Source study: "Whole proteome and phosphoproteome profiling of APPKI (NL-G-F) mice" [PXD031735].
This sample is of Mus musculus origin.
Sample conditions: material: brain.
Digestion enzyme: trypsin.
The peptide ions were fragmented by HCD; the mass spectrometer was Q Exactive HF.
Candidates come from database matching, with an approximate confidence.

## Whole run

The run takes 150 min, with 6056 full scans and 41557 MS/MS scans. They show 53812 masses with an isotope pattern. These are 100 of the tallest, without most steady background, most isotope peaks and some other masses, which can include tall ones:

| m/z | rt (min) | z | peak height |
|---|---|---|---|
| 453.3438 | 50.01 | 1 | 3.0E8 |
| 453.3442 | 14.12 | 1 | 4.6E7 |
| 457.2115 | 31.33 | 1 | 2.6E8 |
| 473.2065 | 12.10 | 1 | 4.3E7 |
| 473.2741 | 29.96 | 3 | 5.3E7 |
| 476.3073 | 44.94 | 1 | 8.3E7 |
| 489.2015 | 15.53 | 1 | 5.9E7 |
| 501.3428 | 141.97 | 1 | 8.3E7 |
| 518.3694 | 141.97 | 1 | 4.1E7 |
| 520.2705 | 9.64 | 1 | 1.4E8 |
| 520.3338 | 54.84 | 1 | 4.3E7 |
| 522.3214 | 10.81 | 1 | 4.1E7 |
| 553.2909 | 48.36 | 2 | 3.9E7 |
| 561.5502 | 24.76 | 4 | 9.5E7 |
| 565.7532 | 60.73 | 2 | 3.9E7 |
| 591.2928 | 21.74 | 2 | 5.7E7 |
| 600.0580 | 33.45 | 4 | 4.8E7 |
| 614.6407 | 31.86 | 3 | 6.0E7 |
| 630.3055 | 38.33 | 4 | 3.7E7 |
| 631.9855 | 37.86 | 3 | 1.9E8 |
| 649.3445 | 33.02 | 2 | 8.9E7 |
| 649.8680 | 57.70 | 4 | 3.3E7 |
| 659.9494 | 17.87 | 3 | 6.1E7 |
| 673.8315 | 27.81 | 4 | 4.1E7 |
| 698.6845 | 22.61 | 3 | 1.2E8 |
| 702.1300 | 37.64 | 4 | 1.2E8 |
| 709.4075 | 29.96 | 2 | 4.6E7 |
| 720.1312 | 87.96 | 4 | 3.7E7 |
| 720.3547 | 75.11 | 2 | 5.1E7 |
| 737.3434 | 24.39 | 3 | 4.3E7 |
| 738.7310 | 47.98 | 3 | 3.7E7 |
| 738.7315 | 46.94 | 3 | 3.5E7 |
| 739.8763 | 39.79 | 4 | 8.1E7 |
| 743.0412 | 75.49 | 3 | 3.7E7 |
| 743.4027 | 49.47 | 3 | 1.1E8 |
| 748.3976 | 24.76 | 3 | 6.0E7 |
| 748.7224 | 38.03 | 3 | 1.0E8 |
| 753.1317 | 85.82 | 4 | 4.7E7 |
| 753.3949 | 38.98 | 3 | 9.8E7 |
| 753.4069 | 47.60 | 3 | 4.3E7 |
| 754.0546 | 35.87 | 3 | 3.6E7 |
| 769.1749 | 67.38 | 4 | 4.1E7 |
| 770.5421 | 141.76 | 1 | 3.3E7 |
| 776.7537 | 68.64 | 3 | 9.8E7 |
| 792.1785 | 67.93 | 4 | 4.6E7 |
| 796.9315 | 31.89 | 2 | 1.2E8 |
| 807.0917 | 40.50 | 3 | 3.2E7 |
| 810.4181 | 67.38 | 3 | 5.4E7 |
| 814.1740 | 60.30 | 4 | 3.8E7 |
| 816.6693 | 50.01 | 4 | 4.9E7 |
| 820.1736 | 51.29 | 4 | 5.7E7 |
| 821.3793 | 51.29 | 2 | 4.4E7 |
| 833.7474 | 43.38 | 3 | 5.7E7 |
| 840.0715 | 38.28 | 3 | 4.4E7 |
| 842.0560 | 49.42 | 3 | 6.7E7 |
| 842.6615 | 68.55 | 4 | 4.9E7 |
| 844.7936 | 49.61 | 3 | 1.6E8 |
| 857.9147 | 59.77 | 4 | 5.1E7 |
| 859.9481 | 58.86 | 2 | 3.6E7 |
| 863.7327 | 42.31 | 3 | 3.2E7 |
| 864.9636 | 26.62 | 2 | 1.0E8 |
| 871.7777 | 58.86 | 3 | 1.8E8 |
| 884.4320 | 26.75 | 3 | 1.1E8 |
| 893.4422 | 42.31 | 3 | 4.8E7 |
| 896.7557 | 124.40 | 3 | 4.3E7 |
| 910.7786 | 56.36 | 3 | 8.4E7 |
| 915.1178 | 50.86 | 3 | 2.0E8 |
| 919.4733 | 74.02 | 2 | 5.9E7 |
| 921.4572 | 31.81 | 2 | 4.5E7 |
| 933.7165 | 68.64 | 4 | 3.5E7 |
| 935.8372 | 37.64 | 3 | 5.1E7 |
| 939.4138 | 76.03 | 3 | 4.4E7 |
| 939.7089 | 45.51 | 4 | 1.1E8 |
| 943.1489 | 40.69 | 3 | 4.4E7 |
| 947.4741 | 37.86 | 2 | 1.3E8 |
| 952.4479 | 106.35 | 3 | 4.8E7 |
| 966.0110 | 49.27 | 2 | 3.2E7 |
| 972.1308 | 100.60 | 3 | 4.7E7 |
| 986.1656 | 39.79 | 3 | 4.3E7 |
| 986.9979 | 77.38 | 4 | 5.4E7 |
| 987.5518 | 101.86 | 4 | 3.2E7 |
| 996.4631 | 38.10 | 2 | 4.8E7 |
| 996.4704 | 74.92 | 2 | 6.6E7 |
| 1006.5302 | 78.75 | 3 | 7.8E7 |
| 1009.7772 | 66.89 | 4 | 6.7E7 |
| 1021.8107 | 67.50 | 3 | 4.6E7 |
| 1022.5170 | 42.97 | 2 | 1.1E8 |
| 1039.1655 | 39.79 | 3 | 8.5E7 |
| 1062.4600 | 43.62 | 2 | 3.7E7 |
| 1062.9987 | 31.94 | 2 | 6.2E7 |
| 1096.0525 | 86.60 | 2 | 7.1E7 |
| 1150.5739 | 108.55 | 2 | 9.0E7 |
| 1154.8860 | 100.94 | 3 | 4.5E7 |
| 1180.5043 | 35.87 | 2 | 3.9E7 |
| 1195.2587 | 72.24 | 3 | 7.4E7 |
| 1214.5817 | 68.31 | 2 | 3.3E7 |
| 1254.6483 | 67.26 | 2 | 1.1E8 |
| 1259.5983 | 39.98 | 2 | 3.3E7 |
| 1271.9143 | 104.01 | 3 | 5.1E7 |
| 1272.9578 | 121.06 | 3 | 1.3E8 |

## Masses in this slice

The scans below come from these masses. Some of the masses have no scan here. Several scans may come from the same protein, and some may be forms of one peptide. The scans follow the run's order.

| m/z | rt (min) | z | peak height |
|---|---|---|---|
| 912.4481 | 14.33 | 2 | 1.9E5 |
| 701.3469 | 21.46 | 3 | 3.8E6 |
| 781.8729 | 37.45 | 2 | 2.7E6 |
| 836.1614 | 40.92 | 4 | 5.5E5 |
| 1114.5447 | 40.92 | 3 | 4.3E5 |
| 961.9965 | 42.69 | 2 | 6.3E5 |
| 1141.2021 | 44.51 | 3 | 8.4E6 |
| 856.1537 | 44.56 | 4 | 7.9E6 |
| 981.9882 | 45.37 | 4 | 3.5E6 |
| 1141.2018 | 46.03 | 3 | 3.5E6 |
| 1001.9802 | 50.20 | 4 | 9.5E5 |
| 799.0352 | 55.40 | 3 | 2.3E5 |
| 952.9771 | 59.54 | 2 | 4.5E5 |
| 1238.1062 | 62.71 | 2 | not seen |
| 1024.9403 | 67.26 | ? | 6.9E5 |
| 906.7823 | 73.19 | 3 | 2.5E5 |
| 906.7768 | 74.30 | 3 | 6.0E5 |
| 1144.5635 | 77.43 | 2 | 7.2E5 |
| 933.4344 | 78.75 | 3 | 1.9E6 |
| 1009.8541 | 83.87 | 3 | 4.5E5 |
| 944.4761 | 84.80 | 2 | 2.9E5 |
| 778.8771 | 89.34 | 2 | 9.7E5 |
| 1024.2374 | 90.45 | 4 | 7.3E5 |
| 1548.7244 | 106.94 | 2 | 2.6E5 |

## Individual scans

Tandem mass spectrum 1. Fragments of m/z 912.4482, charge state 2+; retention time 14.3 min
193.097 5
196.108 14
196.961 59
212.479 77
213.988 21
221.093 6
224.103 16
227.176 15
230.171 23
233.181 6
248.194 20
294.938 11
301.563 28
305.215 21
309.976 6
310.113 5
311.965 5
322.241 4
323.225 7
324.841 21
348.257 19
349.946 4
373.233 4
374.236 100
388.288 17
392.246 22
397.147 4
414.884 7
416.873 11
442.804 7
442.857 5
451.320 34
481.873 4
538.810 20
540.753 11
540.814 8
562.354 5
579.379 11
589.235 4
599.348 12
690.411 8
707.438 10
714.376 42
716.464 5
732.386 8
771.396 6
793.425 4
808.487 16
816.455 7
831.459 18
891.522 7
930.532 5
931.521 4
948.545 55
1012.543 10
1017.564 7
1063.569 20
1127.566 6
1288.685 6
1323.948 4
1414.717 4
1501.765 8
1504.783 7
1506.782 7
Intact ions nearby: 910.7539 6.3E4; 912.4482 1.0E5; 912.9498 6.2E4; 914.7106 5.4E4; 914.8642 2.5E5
Fragment matches: y6-CH4SO (948.545), b4-H3PO4 (714.376), y1 (451.320), whole tag (305.215), y7-CH4SO (1063.569), y4 (808.487), b3-H3PO4 (599.348), y2 (579.379), y3 (707.438), y6 (1012.543), y3-NH3 (690.411), y5-CH4SO (891.522), b5-H3PO4 (771.396), y7 (1127.566), y9-CH4SO (1288.685), y2-NH3 (562.354)
Proposed peptide: [TMTpro]-S[Phospho]PQN[Deamidated]GM[Oxidation]TQQK[TMTpro] (prob. 0.85)
Source protein: RIKEN cDNA D430041D05 gene (D430041D05Rik, A0A2R8VKG2)

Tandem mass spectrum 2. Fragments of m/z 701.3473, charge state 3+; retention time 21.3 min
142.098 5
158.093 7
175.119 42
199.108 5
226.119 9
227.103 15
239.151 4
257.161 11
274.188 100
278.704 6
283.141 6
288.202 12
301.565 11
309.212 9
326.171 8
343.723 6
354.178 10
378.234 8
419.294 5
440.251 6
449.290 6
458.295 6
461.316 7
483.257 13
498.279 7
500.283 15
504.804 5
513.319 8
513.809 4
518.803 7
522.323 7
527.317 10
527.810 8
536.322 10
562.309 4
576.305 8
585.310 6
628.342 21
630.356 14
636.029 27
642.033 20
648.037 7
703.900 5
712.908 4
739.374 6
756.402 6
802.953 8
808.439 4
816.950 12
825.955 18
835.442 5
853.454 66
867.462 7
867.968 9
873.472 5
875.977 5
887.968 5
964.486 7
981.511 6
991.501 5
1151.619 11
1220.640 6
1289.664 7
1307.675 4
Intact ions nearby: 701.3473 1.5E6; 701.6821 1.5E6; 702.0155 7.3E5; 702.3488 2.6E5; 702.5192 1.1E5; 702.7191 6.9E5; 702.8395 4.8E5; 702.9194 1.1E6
Fragment matches: y2 (274.188), y8 (853.454), y1 (175.119), y6 (628.342), int PE (227.103), y4 (500.283), y4-NH3 (483.257), y11 (1151.619), y2-NH3 (257.161), int QPQ (354.178), b2++ (309.212), int QP (226.119), int PEV (326.171), y1-NH3 (158.093), y9-NH3 (964.486), b1 (461.316), y12-H3PO4 (1220.640), y7 (756.402), b3-H3PO4++ (343.723), int PQG (283.141), y9 (981.511), y7-NH3 (739.374), y8-H2O (835.442), int PE-CO (199.108)
Proposed peptide: [TMTpro]-RRS[Phospho]S[Phospho]GLQPQGAPEVR (prob. 0.99)
Source protein: Kinesin family member 13B (Kif13b, A0A286YCV9)

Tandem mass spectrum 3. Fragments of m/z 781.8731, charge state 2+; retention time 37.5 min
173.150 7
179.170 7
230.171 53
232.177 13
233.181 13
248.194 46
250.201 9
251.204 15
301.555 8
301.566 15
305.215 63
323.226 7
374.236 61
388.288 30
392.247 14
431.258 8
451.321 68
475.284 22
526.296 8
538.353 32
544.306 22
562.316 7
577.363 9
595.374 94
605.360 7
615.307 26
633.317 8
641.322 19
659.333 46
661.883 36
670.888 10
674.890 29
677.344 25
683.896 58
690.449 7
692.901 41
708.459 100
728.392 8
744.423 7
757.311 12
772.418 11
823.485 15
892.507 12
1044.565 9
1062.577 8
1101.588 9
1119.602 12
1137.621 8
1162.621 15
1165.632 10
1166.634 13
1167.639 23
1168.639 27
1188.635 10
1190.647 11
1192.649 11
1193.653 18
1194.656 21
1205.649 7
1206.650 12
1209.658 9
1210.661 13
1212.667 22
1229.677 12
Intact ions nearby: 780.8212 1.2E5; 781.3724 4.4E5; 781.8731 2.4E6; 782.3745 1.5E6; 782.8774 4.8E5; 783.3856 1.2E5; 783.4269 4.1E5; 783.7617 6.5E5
Fragment matches: y4 (708.459), y3 (595.374), y1 (451.321), whole tag (305.215), y2 (538.353), b2-H3PO4 (475.284), y5 (823.485), b1 (392.247), b4-H3PO4 (757.311), y6-H3PO4 (892.507), y3-H2O (577.363), y4-H2O (690.449)
Proposed peptide: [TMTpro]-ST[Phospho]S[Phospho]DIGSK[TMTpro] (prob. 0.70) or [TMTpro]-S[Phospho]TS[Phospho]DIGSK[TMTpro] (prob. 0.25)
Source protein: RIKEN cDNA D430041D05 gene (D430041D05Rik, A0A2R8VKG2)

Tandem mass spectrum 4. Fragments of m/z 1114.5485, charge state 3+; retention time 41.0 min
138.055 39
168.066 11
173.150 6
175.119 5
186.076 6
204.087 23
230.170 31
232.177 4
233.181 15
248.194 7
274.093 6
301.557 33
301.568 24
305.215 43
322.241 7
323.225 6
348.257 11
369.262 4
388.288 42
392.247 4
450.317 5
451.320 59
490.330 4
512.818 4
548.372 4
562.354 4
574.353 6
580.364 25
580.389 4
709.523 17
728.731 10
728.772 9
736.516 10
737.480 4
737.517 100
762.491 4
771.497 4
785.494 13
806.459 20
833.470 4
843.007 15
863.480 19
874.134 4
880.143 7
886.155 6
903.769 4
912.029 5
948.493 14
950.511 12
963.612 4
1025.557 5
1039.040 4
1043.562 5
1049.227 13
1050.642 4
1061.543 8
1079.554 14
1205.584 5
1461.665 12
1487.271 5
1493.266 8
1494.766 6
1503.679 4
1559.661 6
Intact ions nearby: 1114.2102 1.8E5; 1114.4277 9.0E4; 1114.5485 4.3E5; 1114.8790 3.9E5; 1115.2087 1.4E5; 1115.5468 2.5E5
Fragment matches: b1 (737.517), y1 (451.320), whole tag (305.215), y2 (580.364), y4 (806.459), y5 (863.480), a1 (709.523), b7++ (843.007), y7 (1079.554), int PESSK[TMTpro]D (948.493), b6++ (785.494), y6 (950.511), y7-H2O (1061.543), int PESSK[TMTpro] (833.470), b3 (963.612), y2-H2O (562.354), b1++ (369.262), b4 (1050.642)
Proposed peptide: [TMTpro]-K[TMTpro]PESSK[TMTpro]DS[Phospho]S[Phospho]EDESGPEEK[TMTpro] (prob. 0.99)
Source protein: MACRO domain containing 2 (Macrod2, Q6DFY7)

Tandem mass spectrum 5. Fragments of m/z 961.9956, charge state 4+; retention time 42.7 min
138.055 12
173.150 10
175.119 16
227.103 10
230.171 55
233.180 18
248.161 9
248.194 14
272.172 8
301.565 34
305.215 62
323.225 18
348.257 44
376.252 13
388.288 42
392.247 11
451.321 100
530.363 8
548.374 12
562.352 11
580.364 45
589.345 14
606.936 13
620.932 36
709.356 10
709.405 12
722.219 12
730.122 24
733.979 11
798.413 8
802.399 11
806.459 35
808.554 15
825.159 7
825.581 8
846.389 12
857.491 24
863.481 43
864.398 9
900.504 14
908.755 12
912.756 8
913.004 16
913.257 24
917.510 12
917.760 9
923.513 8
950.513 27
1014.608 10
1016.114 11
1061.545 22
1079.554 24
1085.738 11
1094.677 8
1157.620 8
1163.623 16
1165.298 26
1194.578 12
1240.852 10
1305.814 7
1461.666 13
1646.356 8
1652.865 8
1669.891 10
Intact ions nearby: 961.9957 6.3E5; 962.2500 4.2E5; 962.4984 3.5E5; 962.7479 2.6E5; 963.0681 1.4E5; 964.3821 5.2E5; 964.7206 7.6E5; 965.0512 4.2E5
Against scan 4, this peptide measures about 503.33 Da heavier. Recurring here: scan 4's y1, y2, y4, y5, y6 and y7. Shifted by that mass, divided by the ion's charge: that scan's b1 to 1240.852 (b3 here), b1++ to 620.932 (b3++ here), b7++ to 1094.677 (b9++ here).
Fragment matches: y1 (451.321), whole tag (305.215), y2 (580.364), a1 (348.257), y5 (863.481), b3++ (620.932), y4 (806.459), y6 (950.513), b9+++ (730.122), y7 (1079.554), y7-H2O (1061.545), b2 (808.554), b1 (376.252), y3 (709.405), y8 (1194.578), y2-H2O (562.352), b5++ (733.979), b3 (1240.852), int PE (227.103), int K[TMTpro]P (530.363), b9++ (1094.677)
Proposed peptide: [TMTpro]-AK[TMTpro]K[TMTpro]PESSK[TMTpro]DS[Phospho]S[Phospho]EDESGPEEK[TMTpro] (prob. 0.60) or [TMTpro]-AK[TMTpro]K[TMTpro]PESS[Phospho]K[TMTpro]DS[Phospho]SEDESGPEEK[TMTpro] (prob. 0.10) or [TMTpro]-AK[TMTpro]K[TMTpro]PESS[Phospho]K[TMTpro]DSS[Phospho]EDESGPEEK[TMTpro] (prob. 0.05) or [TMTpro]-AK[TMTpro]K[TMTpro]PES[Phospho]S[Phospho]K[TMTpro]DSSEDESGPEEK[TMTpro] (prob. 0.05)
Source protein: MACRO domain containing 2 (Macrod2, Q6DFY7)

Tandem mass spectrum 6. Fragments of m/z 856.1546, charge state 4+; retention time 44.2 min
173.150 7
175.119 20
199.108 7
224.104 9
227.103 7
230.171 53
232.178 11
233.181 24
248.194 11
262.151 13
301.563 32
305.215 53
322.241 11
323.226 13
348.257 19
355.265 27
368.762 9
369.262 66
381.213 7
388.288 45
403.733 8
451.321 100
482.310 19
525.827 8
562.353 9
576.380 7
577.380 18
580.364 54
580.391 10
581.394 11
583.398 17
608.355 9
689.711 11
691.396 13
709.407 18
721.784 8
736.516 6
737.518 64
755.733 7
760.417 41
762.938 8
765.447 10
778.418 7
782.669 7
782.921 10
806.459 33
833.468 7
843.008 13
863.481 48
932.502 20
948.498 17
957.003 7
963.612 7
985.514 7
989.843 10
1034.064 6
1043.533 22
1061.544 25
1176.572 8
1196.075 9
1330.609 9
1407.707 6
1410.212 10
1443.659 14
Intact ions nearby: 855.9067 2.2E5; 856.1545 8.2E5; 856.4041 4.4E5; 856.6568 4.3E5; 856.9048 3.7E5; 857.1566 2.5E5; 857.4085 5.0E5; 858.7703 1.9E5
Compared with scan 4, the neutral mass is about 79.97 Da heavier. Recurring here: that scan's b1, b1++, b3, b7++, y1, y2, y4 and y5.
Fragment matches: y1 (451.321), b1++ (369.262), b1 (737.518), y2 (580.364), whole tag (305.215), y5 (863.481), y4 (806.459), y7-H3PO4 (1061.544), y6-H3PO4 (932.502), b3++ (482.310), y3 (709.407), int PESSK[TMTpro]D (948.498), y3-H2O (691.396), b7++ (843.008), y2-H2O (562.353), y4++ (403.733), b4++ (525.827), y8-H3PO4 (1176.572), int PESSK[TMTpro] (833.468), int PE (227.103), b3 (963.612), int PE-CO (199.108)
Proposed peptide: [TMTpro]-K[TMTpro]PESSK[TMTpro]DS[Phospho]S[Phospho]EDES[Phospho]GPEEK[TMTpro] (prob. 0.90)
Source protein: MACRO domain containing 2 (Macrod2, Q6DFY7)

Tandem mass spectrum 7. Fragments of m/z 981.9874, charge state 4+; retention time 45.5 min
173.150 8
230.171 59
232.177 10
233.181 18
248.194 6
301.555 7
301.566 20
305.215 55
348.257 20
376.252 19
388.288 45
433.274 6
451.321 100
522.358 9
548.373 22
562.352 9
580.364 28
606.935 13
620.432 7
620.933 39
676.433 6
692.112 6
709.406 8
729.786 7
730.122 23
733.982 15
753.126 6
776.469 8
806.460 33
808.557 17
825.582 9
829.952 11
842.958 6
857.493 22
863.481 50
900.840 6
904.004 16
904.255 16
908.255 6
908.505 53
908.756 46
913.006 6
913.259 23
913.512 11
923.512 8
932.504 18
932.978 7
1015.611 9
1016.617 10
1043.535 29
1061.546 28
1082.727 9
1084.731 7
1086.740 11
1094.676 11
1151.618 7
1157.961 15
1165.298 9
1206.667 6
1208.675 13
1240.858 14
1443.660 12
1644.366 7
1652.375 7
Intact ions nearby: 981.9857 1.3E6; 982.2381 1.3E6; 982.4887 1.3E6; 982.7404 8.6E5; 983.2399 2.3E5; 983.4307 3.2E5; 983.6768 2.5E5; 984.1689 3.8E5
Relative to scan 6, this peptide measures about 503.33 Da heavier. The peaks in common include that scan's y1, y2, y3, y4 and y5. Moved by the same mass, divided by the ion's charge: scan 6's b1 to 1240.858 (b3 here), b1++ to 620.933 (b3++ here), b3++ to 733.982 (b5++ here), b7++ to 1094.676 (b9++ here).
Fragment matches: y1 (451.321), whole tag (305.215), y5 (863.481), b3++ (620.933), y4 (806.460), y2 (580.364), y7-H3PO4 (1061.546), b9+++ (730.122), a1 (348.257), b1 (376.252), y6-H3PO4 (932.504), b2 (808.557), b5++ (733.982), b3 (1240.858), b9++ (1094.676), y2-H2O (562.352), y3 (709.406)
Proposed peptide: [TMTpro]-AK[TMTpro]K[TMTpro]PESSK[TMTpro]DS[Phospho]S[Phospho]EDES[Phospho]GPEEK[TMTpro] (prob. 0.60) or [TMTpro]-AK[TMTpro]K[TMTpro]PESS[Phospho]K[TMTpro]DS[Phospho]SEDES[Phospho]GPEEK[TMTpro] (prob. 0.10) or [TMTpro]-AK[TMTpro]K[TMTpro]PESS[Phospho]K[TMTpro]DSS[Phospho]EDES[Phospho]GPEEK[TMTpro] (prob. 0.10) or [TMTpro]-AK[TMTpro]K[TMTpro]PES[Phospho]SK[TMTpro]DS[Phospho]SEDES[Phospho]GPEEK[TMTpro] (prob. 0.05)
Source protein: MACRO domain containing 2 (Macrod2, Q6DFY7), if the peptide is right

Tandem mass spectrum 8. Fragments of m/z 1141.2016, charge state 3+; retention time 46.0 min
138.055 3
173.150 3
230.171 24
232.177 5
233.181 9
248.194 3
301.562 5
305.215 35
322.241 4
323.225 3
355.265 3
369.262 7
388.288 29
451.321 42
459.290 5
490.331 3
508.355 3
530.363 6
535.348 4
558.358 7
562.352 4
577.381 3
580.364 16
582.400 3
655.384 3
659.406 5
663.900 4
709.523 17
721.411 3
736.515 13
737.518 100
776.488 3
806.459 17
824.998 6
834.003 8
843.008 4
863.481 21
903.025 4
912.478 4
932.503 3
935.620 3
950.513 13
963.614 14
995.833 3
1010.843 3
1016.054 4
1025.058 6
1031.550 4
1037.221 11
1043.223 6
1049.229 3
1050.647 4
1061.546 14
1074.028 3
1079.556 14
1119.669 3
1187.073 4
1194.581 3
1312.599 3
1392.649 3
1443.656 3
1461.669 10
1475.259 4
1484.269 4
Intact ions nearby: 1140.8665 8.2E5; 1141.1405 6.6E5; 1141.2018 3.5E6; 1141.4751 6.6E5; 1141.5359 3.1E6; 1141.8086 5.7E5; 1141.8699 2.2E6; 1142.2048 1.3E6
The same neutral mass as scan 6, in a different charge state, but 2 min later. A modification may sit on another residue here, which would move the fragments between the two sites. Recurring here: that scan's b1, b1++, b3, y1, y2, y4 and y5.
Fragment matches: b1 (737.518), y1 (451.321), whole tag (305.215), y5 (863.481), a1 (709.523), y4 (806.459), y2 (580.364), b3 (963.614), y7-H2O (1061.546), y7 (1079.556), y6 (950.513), b7-H3PO4++ (834.003), b1++ (369.262), y2-H2O (562.352), b4 (1050.647), y8 (1194.581), b5-H3PO4 (1119.669), a3 (935.620), y6-H2O (932.503), b6-H3PO4++ (776.488), y10-H3PO4 (1392.649)
Proposed peptide: [TMTpro]-K[TMTpro]PESS[Phospho]K[TMTpro]DS[Phospho]S[Phospho]EDESGPEEK[TMTpro] (prob. 0.90) or [TMTpro]-K[TMTpro]PES[Phospho]SK[TMTpro]DS[Phospho]S[Phospho]EDESGPEEK[TMTpro] (prob. 0.05)
Source protein: MACRO domain containing 2 (Macrod2, Q6DFY7)

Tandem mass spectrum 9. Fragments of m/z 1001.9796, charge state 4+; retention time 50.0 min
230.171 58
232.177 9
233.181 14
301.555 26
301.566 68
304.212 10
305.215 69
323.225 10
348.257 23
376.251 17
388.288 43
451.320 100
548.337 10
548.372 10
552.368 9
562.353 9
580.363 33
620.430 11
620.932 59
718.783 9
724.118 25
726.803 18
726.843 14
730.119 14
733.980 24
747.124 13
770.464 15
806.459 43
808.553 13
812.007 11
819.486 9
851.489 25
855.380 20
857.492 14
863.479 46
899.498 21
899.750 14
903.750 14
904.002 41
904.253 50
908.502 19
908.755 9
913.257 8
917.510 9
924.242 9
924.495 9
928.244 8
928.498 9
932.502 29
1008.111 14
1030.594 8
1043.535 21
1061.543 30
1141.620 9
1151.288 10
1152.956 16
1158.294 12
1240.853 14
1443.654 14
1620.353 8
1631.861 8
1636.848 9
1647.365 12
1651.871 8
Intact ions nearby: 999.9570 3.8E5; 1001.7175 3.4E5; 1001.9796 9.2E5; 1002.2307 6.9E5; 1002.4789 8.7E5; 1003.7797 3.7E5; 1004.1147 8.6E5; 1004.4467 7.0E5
Compared with scan 6, this peptide measures about 583.30 Da heavier. Recurring here: that scan's y1, y2, y4 and y5.
Fragment matches: y1 (451.320), whole tag (305.215), b3++ (620.932), y5 (863.479), y4 (806.459), y2 (580.363), y7-H3PO4 (1061.543), y6-H3PO4 (932.502), b5++ (733.980), a1 (348.257), b1 (376.251), b3 (1240.853), b2 (808.553), b7-H3PO4++ (812.007), y2-H2O (562.353)
Proposed peptide: [TMTpro]-AK[TMTpro]K[TMTpro]PESS[Phospho]K[TMTpro]DS[Phospho]S[Phospho]EDES[Phospho]GPEEK[TMTpro] (prob. 0.50) or [TMTpro]-AK[TMTpro]K[TMTpro]PES[Phospho]SK[TMTpro]DS[Phospho]S[Phospho]EDES[Phospho]GPEEK[TMTpro] (prob. 0.30) or [TMTpro]-AK[TMTpro]K[TMTpro]PES[Phospho]S[Phospho]K[TMTpro]DS[Phospho]SEDES[Phospho]GPEEK[TMTpro] (prob. 0.05) or [TMTpro]-AK[TMTpro]K[TMTpro]PES[Phospho]S[Phospho]K[TMTpro]DSS[Phospho]EDES[Phospho]GPEEK[TMTpro] (prob. 0.05)
Source protein: MACRO domain containing 2 (Macrod2, Q6DFY7)

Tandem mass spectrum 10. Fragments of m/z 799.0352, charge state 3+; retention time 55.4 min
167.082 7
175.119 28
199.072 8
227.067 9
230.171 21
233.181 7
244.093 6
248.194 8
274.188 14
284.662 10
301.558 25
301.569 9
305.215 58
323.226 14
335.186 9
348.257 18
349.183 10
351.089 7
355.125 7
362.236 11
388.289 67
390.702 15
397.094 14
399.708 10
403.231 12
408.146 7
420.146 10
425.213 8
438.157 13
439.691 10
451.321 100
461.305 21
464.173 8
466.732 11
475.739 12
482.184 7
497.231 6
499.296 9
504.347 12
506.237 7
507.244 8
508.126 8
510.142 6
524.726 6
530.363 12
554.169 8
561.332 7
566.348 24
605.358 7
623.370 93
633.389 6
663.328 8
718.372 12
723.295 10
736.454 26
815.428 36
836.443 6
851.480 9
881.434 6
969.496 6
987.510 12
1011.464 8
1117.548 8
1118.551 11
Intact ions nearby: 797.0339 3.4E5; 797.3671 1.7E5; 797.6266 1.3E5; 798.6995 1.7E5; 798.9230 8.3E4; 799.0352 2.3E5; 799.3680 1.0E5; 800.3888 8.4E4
Fragment matches: whole tag (305.215), y7 (815.428), y1 (175.119), y2 (274.188), y6 (718.372), y3 (403.231), b1 (362.236), y10 isotope (1118.551), b4-H3PO4++ (349.183), b3-H3PO4++ (284.662), y7-NH3++ (399.708), b5-H3PO4++ (439.691), b2 (499.296), y9-NH3++ (507.244), y10 (1117.548)
Proposed peptide: [TMTpro]-GHS[Phospho]ET[Phospho]STLSSQPSIDEVR via the M+1 peak (prob. 0.30) or [TMTpro]-GHS[Phospho]ETS[Phospho]TLSSQPSIDEVR via the M+1 peak (prob. 0.30) or [TMTpro]-GHS[Phospho]ETST[Phospho]LSSQPSIDEVR via the M+1 peak (prob. 0.25)
Source protein: RIKEN cDNA D430041D05 gene (D430041D05Rik, A0A2R8VKG2), if the peptide is right

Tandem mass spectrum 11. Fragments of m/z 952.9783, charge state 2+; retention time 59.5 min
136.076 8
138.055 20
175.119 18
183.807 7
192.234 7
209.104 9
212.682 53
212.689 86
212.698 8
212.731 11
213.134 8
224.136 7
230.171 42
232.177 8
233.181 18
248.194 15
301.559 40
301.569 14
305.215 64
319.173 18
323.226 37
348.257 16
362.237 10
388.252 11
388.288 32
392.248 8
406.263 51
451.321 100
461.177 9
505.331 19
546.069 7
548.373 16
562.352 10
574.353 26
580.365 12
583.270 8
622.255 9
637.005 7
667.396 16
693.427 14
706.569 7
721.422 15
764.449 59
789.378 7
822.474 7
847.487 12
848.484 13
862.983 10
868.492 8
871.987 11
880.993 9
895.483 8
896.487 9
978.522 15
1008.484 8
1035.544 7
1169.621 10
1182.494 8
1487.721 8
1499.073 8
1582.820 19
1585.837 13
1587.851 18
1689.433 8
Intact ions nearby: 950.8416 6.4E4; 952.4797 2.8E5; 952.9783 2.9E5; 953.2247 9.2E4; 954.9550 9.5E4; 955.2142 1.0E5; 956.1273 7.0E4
Fragment matches: y1 (451.321), whole tag (305.215), y4 (764.449), b1 (406.263), b3-H3PO4 (574.353), b2 (505.331), y3 (667.396), b4-H3PO4 (721.422), y5-CH4SO isotope (848.484), y2 (580.365), y5-CH4SO (847.487), y2-H2O (562.352), b6-H3PO4 isotope (896.487), b6-H3PO4 (895.483)
Proposed peptide: [TMTpro]-TVS[Phospho]FSSM[Oxidation]PSEK[TMTpro] via the M+1 peak (prob. 0.90) or [TMTpro]-TVSFS[Phospho]SM[Oxidation]PSEK[TMTpro] via the M+1 peak (prob. 0.05)
Source protein: Inactive phospholipase C-like protein 1 (Plcl1, Q3USB7)

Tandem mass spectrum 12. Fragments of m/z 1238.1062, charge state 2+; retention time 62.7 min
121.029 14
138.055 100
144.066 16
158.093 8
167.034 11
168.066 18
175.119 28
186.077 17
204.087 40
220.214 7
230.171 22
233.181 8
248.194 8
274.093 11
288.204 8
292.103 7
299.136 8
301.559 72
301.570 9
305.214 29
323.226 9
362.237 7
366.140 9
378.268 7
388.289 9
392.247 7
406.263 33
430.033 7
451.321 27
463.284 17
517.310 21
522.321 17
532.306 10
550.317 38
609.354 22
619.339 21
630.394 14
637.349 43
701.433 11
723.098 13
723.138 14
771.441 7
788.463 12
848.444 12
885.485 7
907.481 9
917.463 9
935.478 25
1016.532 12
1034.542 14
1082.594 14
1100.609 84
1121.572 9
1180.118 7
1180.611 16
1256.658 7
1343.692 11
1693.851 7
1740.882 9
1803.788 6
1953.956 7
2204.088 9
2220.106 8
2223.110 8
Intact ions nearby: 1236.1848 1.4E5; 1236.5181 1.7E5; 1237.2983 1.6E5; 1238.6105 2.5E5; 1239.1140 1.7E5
Fragment matches: y10 (1100.609), b4 (637.349), b3 (550.317), b1 (406.263), whole tag (305.214), y1 (175.119), b7 (935.478), a4 (609.354), b4-H2O (619.339), y4 (517.310), a3 (522.321), b2 (463.284), b8 (1034.542), y10-H2O (1082.594), y5 (630.394), b6 (848.444), b8-H2O (1016.532), y7 (788.463), y6 (701.433), y13-H3PO4 (1343.692), b3-H2O (532.306), y17-H3PO4 (1740.882), a7 (907.481), b9 (1121.572), b7-H2O (917.463), y2 (288.204), y1-NH3 (158.093), int SPN (299.136), a1 (378.268), y7-NH3 (771.441), y12-H3PO4 (1256.658), y8-NH3 (885.485)
Proposed peptide: [TMTpro]-TGSSPNSVSSS[Phospho]PTNSAITQLR (prob. 0.90) or [TMTpro]-TGSSPNSVSS[Phospho]SPTNSAITQLR (prob. 0.10)
Source protein: Zinc finger E-box-binding homeobox 2 (Zeb2, Q9R0G7)

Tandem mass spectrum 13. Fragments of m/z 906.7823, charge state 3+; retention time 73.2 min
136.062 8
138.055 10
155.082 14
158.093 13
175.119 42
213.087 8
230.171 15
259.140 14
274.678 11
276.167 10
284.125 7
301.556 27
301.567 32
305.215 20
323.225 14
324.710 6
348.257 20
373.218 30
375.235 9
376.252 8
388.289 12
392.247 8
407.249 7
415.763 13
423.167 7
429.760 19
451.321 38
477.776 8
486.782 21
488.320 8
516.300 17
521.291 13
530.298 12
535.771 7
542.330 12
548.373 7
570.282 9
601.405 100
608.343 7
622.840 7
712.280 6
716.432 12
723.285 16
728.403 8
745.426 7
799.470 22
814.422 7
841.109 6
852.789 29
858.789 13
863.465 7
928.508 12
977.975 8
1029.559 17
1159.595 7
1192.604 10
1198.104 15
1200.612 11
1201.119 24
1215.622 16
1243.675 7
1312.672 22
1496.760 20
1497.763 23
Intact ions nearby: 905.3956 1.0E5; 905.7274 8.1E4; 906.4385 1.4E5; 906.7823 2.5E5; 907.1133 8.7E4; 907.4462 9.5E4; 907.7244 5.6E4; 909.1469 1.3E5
Fragment matches: y5 (601.405), y1 (175.119), b4-H3PO4++ (373.218), y14-CH4SO isotope (1497.763), y7-CH4SO (799.470), y12-CH4SO (1312.672), b6-H3PO4++ (486.782), y14-CH4SO (1496.760), whole tag (305.215), b5-H3PO4++ (429.760), y9-CH4SO (1029.559), y11-CH4SO (1215.622), y2-NH3 (259.140), y1-NH3 (158.093), b7-H3PO4++ (530.298), y8-CH4SO (928.508), y6 (716.432), b2++ (274.678), y2 (276.167), b7-H2O++ (570.282), y3 (375.235), b1 (392.247), y4 (488.320), int PGE (284.125), b13-H3PO4++ (814.422), b6++ (535.771), y7 (863.465), b9-H3PO4 (1243.675), b4-H3PO4 (745.426)
Proposed peptide: [TMTpro]-SRQS[Phospho]LNSPSPGETEM[Oxidation]DLLVTR via the M+1 peak (prob. 0.98)
Source protein: RIKEN cDNA D430041D05 gene (D430041D05Rik, A0A2R8VKG2)

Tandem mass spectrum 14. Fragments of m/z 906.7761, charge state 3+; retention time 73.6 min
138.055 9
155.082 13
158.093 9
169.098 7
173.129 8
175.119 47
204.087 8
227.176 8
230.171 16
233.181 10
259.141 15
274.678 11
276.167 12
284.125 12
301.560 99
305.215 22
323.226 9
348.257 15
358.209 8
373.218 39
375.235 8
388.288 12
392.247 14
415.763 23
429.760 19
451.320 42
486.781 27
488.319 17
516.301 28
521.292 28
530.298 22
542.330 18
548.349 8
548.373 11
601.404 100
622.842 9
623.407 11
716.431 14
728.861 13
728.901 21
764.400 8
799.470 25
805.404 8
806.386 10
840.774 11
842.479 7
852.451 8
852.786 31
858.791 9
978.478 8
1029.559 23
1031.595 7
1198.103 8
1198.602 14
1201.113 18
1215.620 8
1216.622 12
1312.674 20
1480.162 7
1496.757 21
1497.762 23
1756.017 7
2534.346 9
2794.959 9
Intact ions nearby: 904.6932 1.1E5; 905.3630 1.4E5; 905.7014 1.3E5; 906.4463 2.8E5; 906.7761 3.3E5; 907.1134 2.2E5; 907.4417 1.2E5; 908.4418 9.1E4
Fragment matches: y5 (601.404), y1 (175.119), b4-H3PO4++ (373.218), b6-H3PO4++ (486.781), y7-CH4SO (799.470), y9-CH4SO (1029.559), y14-CH4SO isotope (1497.762), whole tag (305.215), b7-H3PO4++ (530.298), y14-CH4SO (1496.757), y12-CH4SO (1312.674), b5-H3PO4++ (429.760), y4 (488.319), y2-NH3 (259.141), y6 (716.431), b1 (392.247), int PGE (284.125), y11-CH4SO isotope (1216.622), y2 (276.167), b2++ (274.678), y1-NH3 (158.093), b2 (548.349), y3 (375.235), y3-NH3 (358.209), y11-CH4SO (1215.620)
Proposed peptide: [TMTpro]-SRQS[Phospho]LNSPSPGETEM[Oxidation]DLLVTR via the M+1 peak (prob. 0.98)
Source protein: RIKEN cDNA D430041D05 gene (D430041D05Rik, A0A2R8VKG2)

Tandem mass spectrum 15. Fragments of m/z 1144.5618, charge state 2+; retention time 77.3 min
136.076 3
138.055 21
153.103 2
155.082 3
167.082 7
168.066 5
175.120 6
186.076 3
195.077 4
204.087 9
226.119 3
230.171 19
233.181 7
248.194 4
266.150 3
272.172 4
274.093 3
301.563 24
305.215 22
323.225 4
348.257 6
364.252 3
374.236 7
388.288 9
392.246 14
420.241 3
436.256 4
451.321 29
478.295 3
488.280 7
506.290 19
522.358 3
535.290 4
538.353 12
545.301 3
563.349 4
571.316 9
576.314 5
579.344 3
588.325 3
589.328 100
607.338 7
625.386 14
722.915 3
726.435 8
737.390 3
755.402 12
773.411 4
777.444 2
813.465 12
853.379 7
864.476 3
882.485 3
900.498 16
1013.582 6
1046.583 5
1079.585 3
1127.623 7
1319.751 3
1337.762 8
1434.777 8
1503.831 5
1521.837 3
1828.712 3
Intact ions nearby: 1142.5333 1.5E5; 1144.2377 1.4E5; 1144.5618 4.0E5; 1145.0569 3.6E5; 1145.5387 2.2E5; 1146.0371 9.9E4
Fragment matches: b3-H3PO4 (589.328), y1 (451.321), whole tag (305.215), b2 (506.290), y6 (900.498), b1 (392.246), y3 (625.386), y5 (813.465), y2 (538.353), y10 (1337.762), y4 (726.435), b5-H3PO4 (853.379), b2-H2O (488.280), y8 (1127.623), y7 (1013.582), y12-H3PO4 (1503.831), a1 (364.252), y10-H2O (1319.751), a2 (478.295), y6-H2O (882.485)
Proposed peptide: [TMTpro]-SNT[Phospho]PS[Phospho]PLNLSSTSSK[TMTpro] (prob. 0.99)
Source protein: Zinc finger E-box-binding homeobox 2 (Zeb2, Q9R0G7)

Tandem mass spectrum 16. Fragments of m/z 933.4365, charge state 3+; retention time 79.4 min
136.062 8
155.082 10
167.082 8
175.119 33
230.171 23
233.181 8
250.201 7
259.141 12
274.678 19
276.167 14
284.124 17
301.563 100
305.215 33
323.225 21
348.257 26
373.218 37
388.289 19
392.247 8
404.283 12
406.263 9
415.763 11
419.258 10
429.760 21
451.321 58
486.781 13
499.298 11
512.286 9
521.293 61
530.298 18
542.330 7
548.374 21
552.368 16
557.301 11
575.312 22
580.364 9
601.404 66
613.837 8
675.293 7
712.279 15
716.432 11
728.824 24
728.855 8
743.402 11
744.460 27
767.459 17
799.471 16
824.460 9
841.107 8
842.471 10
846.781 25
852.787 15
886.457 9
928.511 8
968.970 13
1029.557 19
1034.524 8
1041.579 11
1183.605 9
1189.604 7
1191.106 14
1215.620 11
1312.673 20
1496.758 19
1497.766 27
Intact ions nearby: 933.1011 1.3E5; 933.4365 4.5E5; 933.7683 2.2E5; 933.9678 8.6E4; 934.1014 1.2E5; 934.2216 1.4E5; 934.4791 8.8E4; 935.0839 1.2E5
Fragment matches: y5 (601.404), b4-H3PO4++ (373.218), whole tag (305.215), y1 (175.119), y12++ (728.824), b5-H3PO4++ (429.760), b2++ (274.678), b7-H3PO4++ (530.298), int PGE (284.124), y7-CH4SO (799.471), y2 (276.167), b6-H3PO4++ (486.781), y2-NH3 (259.141), y6 (716.432), b1 (392.247), y8-CH4SO (928.511)
Proposed peptide: [TMTpro]-SRQS[Phospho]LNSPSPGET[Phospho]EM[Oxidation]DLLVTR via the M+1 peak (prob. 0.60) or [TMTpro]-SRQS[Phospho]LNSPS[Phospho]PGETEM[Oxidation]DLLVTR via the M+1 peak (prob. 0.20)
Source protein: RIKEN cDNA D430041D05 gene (D430041D05Rik, A0A2R8VKG2)

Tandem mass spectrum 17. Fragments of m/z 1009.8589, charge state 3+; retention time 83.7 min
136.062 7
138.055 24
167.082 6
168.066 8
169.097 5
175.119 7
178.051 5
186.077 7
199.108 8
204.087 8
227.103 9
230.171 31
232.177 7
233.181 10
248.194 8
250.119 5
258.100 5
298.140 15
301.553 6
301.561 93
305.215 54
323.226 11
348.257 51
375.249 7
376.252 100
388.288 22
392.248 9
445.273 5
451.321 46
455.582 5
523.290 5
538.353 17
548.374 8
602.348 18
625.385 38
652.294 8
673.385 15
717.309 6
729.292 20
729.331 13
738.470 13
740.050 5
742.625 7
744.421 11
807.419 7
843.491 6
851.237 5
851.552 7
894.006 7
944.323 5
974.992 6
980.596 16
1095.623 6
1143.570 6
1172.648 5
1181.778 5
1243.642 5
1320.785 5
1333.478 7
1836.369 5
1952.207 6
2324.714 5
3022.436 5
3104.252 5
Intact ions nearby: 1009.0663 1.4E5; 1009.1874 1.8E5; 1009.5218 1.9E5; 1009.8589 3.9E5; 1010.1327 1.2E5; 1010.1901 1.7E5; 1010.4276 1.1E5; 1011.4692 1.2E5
Fragment matches: b1 (376.252), whole tag (305.215), a1 (348.257), y1 (451.321), y3 (625.385), b3 (602.348), y2 (538.353), y6 (980.596), b4 (673.385), int PEA (298.140), y4 (738.470), b5 (744.421), int PE (227.103), int PE-CO (199.108), y5 (851.552), y11++ (894.006), y7 (1095.623), b6 (843.491), b14-H3PO4++ (974.992)
Proposed peptide: [TMTpro]-APEAAVS[Phospho]DDGK[TMTpro]SDDELLSSK[TMTpro] via the M+1 peak (prob. 0.95)
Source protein: Neuron navigator 1 (Nav1, Q8CH77)

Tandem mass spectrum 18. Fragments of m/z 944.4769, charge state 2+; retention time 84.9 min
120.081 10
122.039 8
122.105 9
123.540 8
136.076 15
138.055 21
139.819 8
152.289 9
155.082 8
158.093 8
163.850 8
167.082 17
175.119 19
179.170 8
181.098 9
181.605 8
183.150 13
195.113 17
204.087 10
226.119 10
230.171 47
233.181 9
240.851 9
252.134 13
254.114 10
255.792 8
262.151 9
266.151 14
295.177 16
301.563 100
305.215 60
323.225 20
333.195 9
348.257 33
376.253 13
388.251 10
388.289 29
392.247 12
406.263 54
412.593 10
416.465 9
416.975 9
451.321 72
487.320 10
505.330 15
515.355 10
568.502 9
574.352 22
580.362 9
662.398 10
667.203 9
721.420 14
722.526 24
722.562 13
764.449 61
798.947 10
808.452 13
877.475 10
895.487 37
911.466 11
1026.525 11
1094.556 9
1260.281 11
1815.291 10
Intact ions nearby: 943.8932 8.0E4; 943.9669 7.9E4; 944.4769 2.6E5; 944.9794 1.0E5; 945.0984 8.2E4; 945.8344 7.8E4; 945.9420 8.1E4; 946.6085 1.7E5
Fragment matches: y1 (451.321), y4 (764.449), whole tag (305.215), b1 (406.263), y5 (895.487), b3-H3PO4 (574.352), b2 (505.330), b4-H3PO4 (721.420), b5-H3PO4 (808.452), b7-H3PO4 (1026.525), Imm-F (120.081), b2-H2O (487.320), y5-H2O (877.475), y2 (580.362)
Proposed peptide: [TMTpro]-TVS[Phospho]FSSMPSEK[TMTpro] (prob. 0.90) or [TMTpro]-TVSFS[Phospho]SMPSEK[TMTpro] (prob. 0.05)
Source protein: Inactive phospholipase C-like protein 1 (Plcl1, Q3USB7)

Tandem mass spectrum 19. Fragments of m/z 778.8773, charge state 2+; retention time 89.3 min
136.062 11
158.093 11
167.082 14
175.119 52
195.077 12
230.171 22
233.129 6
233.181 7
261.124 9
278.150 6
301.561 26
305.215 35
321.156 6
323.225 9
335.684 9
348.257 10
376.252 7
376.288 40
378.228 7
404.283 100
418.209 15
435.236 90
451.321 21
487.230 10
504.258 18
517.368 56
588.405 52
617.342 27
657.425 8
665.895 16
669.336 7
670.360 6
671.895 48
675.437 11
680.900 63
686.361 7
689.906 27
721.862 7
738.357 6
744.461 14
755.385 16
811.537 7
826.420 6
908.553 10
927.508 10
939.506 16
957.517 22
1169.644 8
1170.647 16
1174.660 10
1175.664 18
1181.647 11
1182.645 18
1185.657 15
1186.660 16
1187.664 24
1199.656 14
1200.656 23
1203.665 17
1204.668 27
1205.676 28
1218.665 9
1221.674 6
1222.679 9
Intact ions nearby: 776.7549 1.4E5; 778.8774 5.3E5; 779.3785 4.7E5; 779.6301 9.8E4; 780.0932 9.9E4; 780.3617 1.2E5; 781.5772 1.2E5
Fragment matches: b1 (404.283), y3 (435.236), b2 (517.368), b3 (588.405), y1 (175.119), a1 (376.288), whole tag (305.215), y5-H3PO4 (617.342), y4-H3PO4 (504.258), y3-NH3 (418.209), b5-H3PO4 (744.461), b4 (675.437), y1-NH3 (158.093), b4-H2O (657.425), y2-NH3 (321.156)
Proposed peptide: [TMTpro]-VLASS[Phospho]LS[Phospho]PYR (prob. 0.95)
Source protein: Serine-rich coiled-coil domain-containing protein 1 (Ccser1, Q8C0C4)

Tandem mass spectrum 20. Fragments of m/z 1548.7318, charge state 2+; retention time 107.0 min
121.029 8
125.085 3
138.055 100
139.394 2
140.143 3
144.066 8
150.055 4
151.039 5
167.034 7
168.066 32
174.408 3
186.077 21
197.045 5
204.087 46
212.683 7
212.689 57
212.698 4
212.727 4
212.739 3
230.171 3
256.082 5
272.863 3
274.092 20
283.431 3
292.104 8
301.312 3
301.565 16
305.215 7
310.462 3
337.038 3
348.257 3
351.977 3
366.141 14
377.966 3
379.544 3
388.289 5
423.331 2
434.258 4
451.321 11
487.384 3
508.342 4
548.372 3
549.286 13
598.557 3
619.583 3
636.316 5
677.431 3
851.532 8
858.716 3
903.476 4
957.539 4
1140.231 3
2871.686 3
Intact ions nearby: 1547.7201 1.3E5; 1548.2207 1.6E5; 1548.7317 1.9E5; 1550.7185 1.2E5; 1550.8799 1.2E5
Fragment matches: b2 (549.286), y1 (451.321), whole tag (305.215), b3 (636.316), y2 (508.342), b1 (434.258)
Proposed peptide: [+304.2071]-EDSC[+58.0055]HSVM[+15.9949]SC[+58.0055]TAVLLS[+79.9663]PVDPGK[+304.2071] via the M+1 peak (prob. 0.35) or [+304.2071]-EDSC[+58.0055]HS[+79.9663]VM[+15.9949]SC[+58.0055]TAVLLSPVDPGK[+304.2071] via the M+1 peak (prob. 0.05) or [+304.2071]-EDSC[+58.0055]HSVM[+15.9949]S[+79.9663]C[+58.0055]TAVLLSPVDPGK[+304.2071] via the M+1 peak (prob. 0.05) or [+304.2071]-EDSC[+58.0055]HSVM[+15.9949]SC[+58.0055]T[+79.9663]AVLLSPVDPGK[+304.2071] via the M+1 peak (prob. 0.05)
Source protein: Serine-rich coiled-coil domain-containing protein 1 (Ccser1, Q8C0C4), if the peptide is right

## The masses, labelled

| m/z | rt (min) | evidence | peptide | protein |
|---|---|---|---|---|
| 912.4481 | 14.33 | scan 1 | [TMTpro]-S[Phospho]PQN[Deamidated]GM[Oxidation]TQQK[TMTpro] | RIKEN cDNA D430041D05 gene (A0A2R8VKG2) |
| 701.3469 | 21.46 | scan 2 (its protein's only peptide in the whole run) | [TMTpro]-RRS[Phospho]S[Phospho]GLQPQGAPEVR | Kif13b (rests on one peptide) |
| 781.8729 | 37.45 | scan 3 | [TMTpro]-ST[Phospho]S[Phospho]DIGSK[TMTpro] (site uncertain) | RIKEN cDNA D430041D05 gene (A0A2R8VKG2) |
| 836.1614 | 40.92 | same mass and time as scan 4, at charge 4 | [TMTpro]-K[TMTpro]PESSK[TMTpro]DS[Phospho]S[Phospho]EDESGPEEK[TMTpro] | Macrod2 |
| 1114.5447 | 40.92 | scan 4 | [TMTpro]-K[TMTpro]PESSK[TMTpro]DS[Phospho]S[Phospho]EDESGPEEK[TMTpro] | Macrod2 |
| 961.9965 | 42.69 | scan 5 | [TMTpro]-AK[TMTpro]K[TMTpro]PESSK[TMTpro]DS[Phospho]S[Phospho]EDESGPEEK[TMTpro] (site uncertain) | Macrod2 |
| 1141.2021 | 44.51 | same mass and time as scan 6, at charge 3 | [TMTpro]-K[TMTpro]PESSK[TMTpro]DS[Phospho]S[Phospho]EDES[Phospho]GPEEK[TMTpro] | Macrod2 |
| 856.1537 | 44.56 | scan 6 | [TMTpro]-K[TMTpro]PESSK[TMTpro]DS[Phospho]S[Phospho]EDES[Phospho]GPEEK[TMTpro] | Macrod2 |
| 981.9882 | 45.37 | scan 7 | [TMTpro]-AK[TMTpro]K[TMTpro]PESSK[TMTpro]DS[Phospho]S[Phospho]EDES[Phospho]GPEEK[TMTpro] (uncertain) | Macrod2, if the peptide is right |
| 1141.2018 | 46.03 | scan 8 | [TMTpro]-K[TMTpro]PESS[Phospho]K[TMTpro]DS[Phospho]S[Phospho]EDESGPEEK[TMTpro] (site uncertain) | Macrod2 |
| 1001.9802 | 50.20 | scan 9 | [TMTpro]-AK[TMTpro]K[TMTpro]PESS[Phospho]K[TMTpro]DS[Phospho]S[Phospho]EDES[Phospho]GPEEK[TMTpro] (site uncertain) | Macrod2 |
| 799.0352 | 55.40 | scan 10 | [TMTpro]-GHS[Phospho]ET[Phospho]STLSSQPSIDEVR via the M+1 peak (only a guess) | RIKEN cDNA D430041D05 gene (A0A2R8VKG2), if the peptide is right |
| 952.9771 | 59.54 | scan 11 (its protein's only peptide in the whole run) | [TMTpro]-TVS[Phospho]FSSM[Oxidation]PSEK[TMTpro] via the M+1 peak (site uncertain) | Plcl1 (rests on one peptide) |
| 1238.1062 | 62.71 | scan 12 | [TMTpro]-TGSSPNSVSSS[Phospho]PTNSAITQLR (site uncertain) | Zeb2 |
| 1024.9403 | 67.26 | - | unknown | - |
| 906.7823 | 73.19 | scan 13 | [TMTpro]-SRQS[Phospho]LNSPSPGETEM[Oxidation]DLLVTR via the M+1 peak | RIKEN cDNA D430041D05 gene (A0A2R8VKG2) |
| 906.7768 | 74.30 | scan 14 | [TMTpro]-SRQS[Phospho]LNSPSPGETEM[Oxidation]DLLVTR via the M+1 peak | RIKEN cDNA D430041D05 gene (A0A2R8VKG2) |
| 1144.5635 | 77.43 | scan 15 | [TMTpro]-SNT[Phospho]PS[Phospho]PLNLSSTSSK[TMTpro] | Zeb2 |
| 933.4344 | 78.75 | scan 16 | [TMTpro]-SRQS[Phospho]LNSPSPGET[Phospho]EM[Oxidation]DLLVTR via the M+1 peak (site uncertain) | RIKEN cDNA D430041D05 gene (A0A2R8VKG2) |
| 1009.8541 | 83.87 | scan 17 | [TMTpro]-APEAAVS[Phospho]DDGK[TMTpro]SDDELLSSK[TMTpro] via the M+1 peak | Nav1 |
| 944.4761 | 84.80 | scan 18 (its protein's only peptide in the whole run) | [TMTpro]-TVS[Phospho]FSSMPSEK[TMTpro] (site uncertain) | Plcl1 (rests on one peptide) |
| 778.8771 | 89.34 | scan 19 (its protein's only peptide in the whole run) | [TMTpro]-VLASS[Phospho]LS[Phospho]PYR | Ccser1 (rests on one peptide) |
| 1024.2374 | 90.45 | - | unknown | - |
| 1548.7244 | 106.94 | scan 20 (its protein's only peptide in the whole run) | [+304.2071]-EDSC[+58.0055]HSVM[+15.9949]SC[+58.0055]TAVLLS[+79.9663]PVDPGK[+304.2071] via the M+1 peak (only a guess) | Ccser1, if the peptide is right (rests on one peptide) |

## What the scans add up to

- Scans 1, 3, 13, 14 and 16: 3 peptides of RIKEN cDNA D430041D05 gene (D430041D05Rik, A0A2R8VKG2). These scans cover residues 1561-1570, 1723-1743 and 1907-1914 of its 2099 residues. Scan 10 may belong here too.
- Scans 4, 5, 6, 8 and 9: 2 peptides of MACRO domain containing 2 (Macrod2, Q6DFY7). These scans cover residues 39-58 of its 225 residues. Scan 7 may belong here too.
- Scans 12 and 15: 2 peptides of Zinc finger E-box-binding homeobox 2 (Zeb2, Q9R0G7). These scans cover residues 350-370 and 780-794 of its 1215 residues.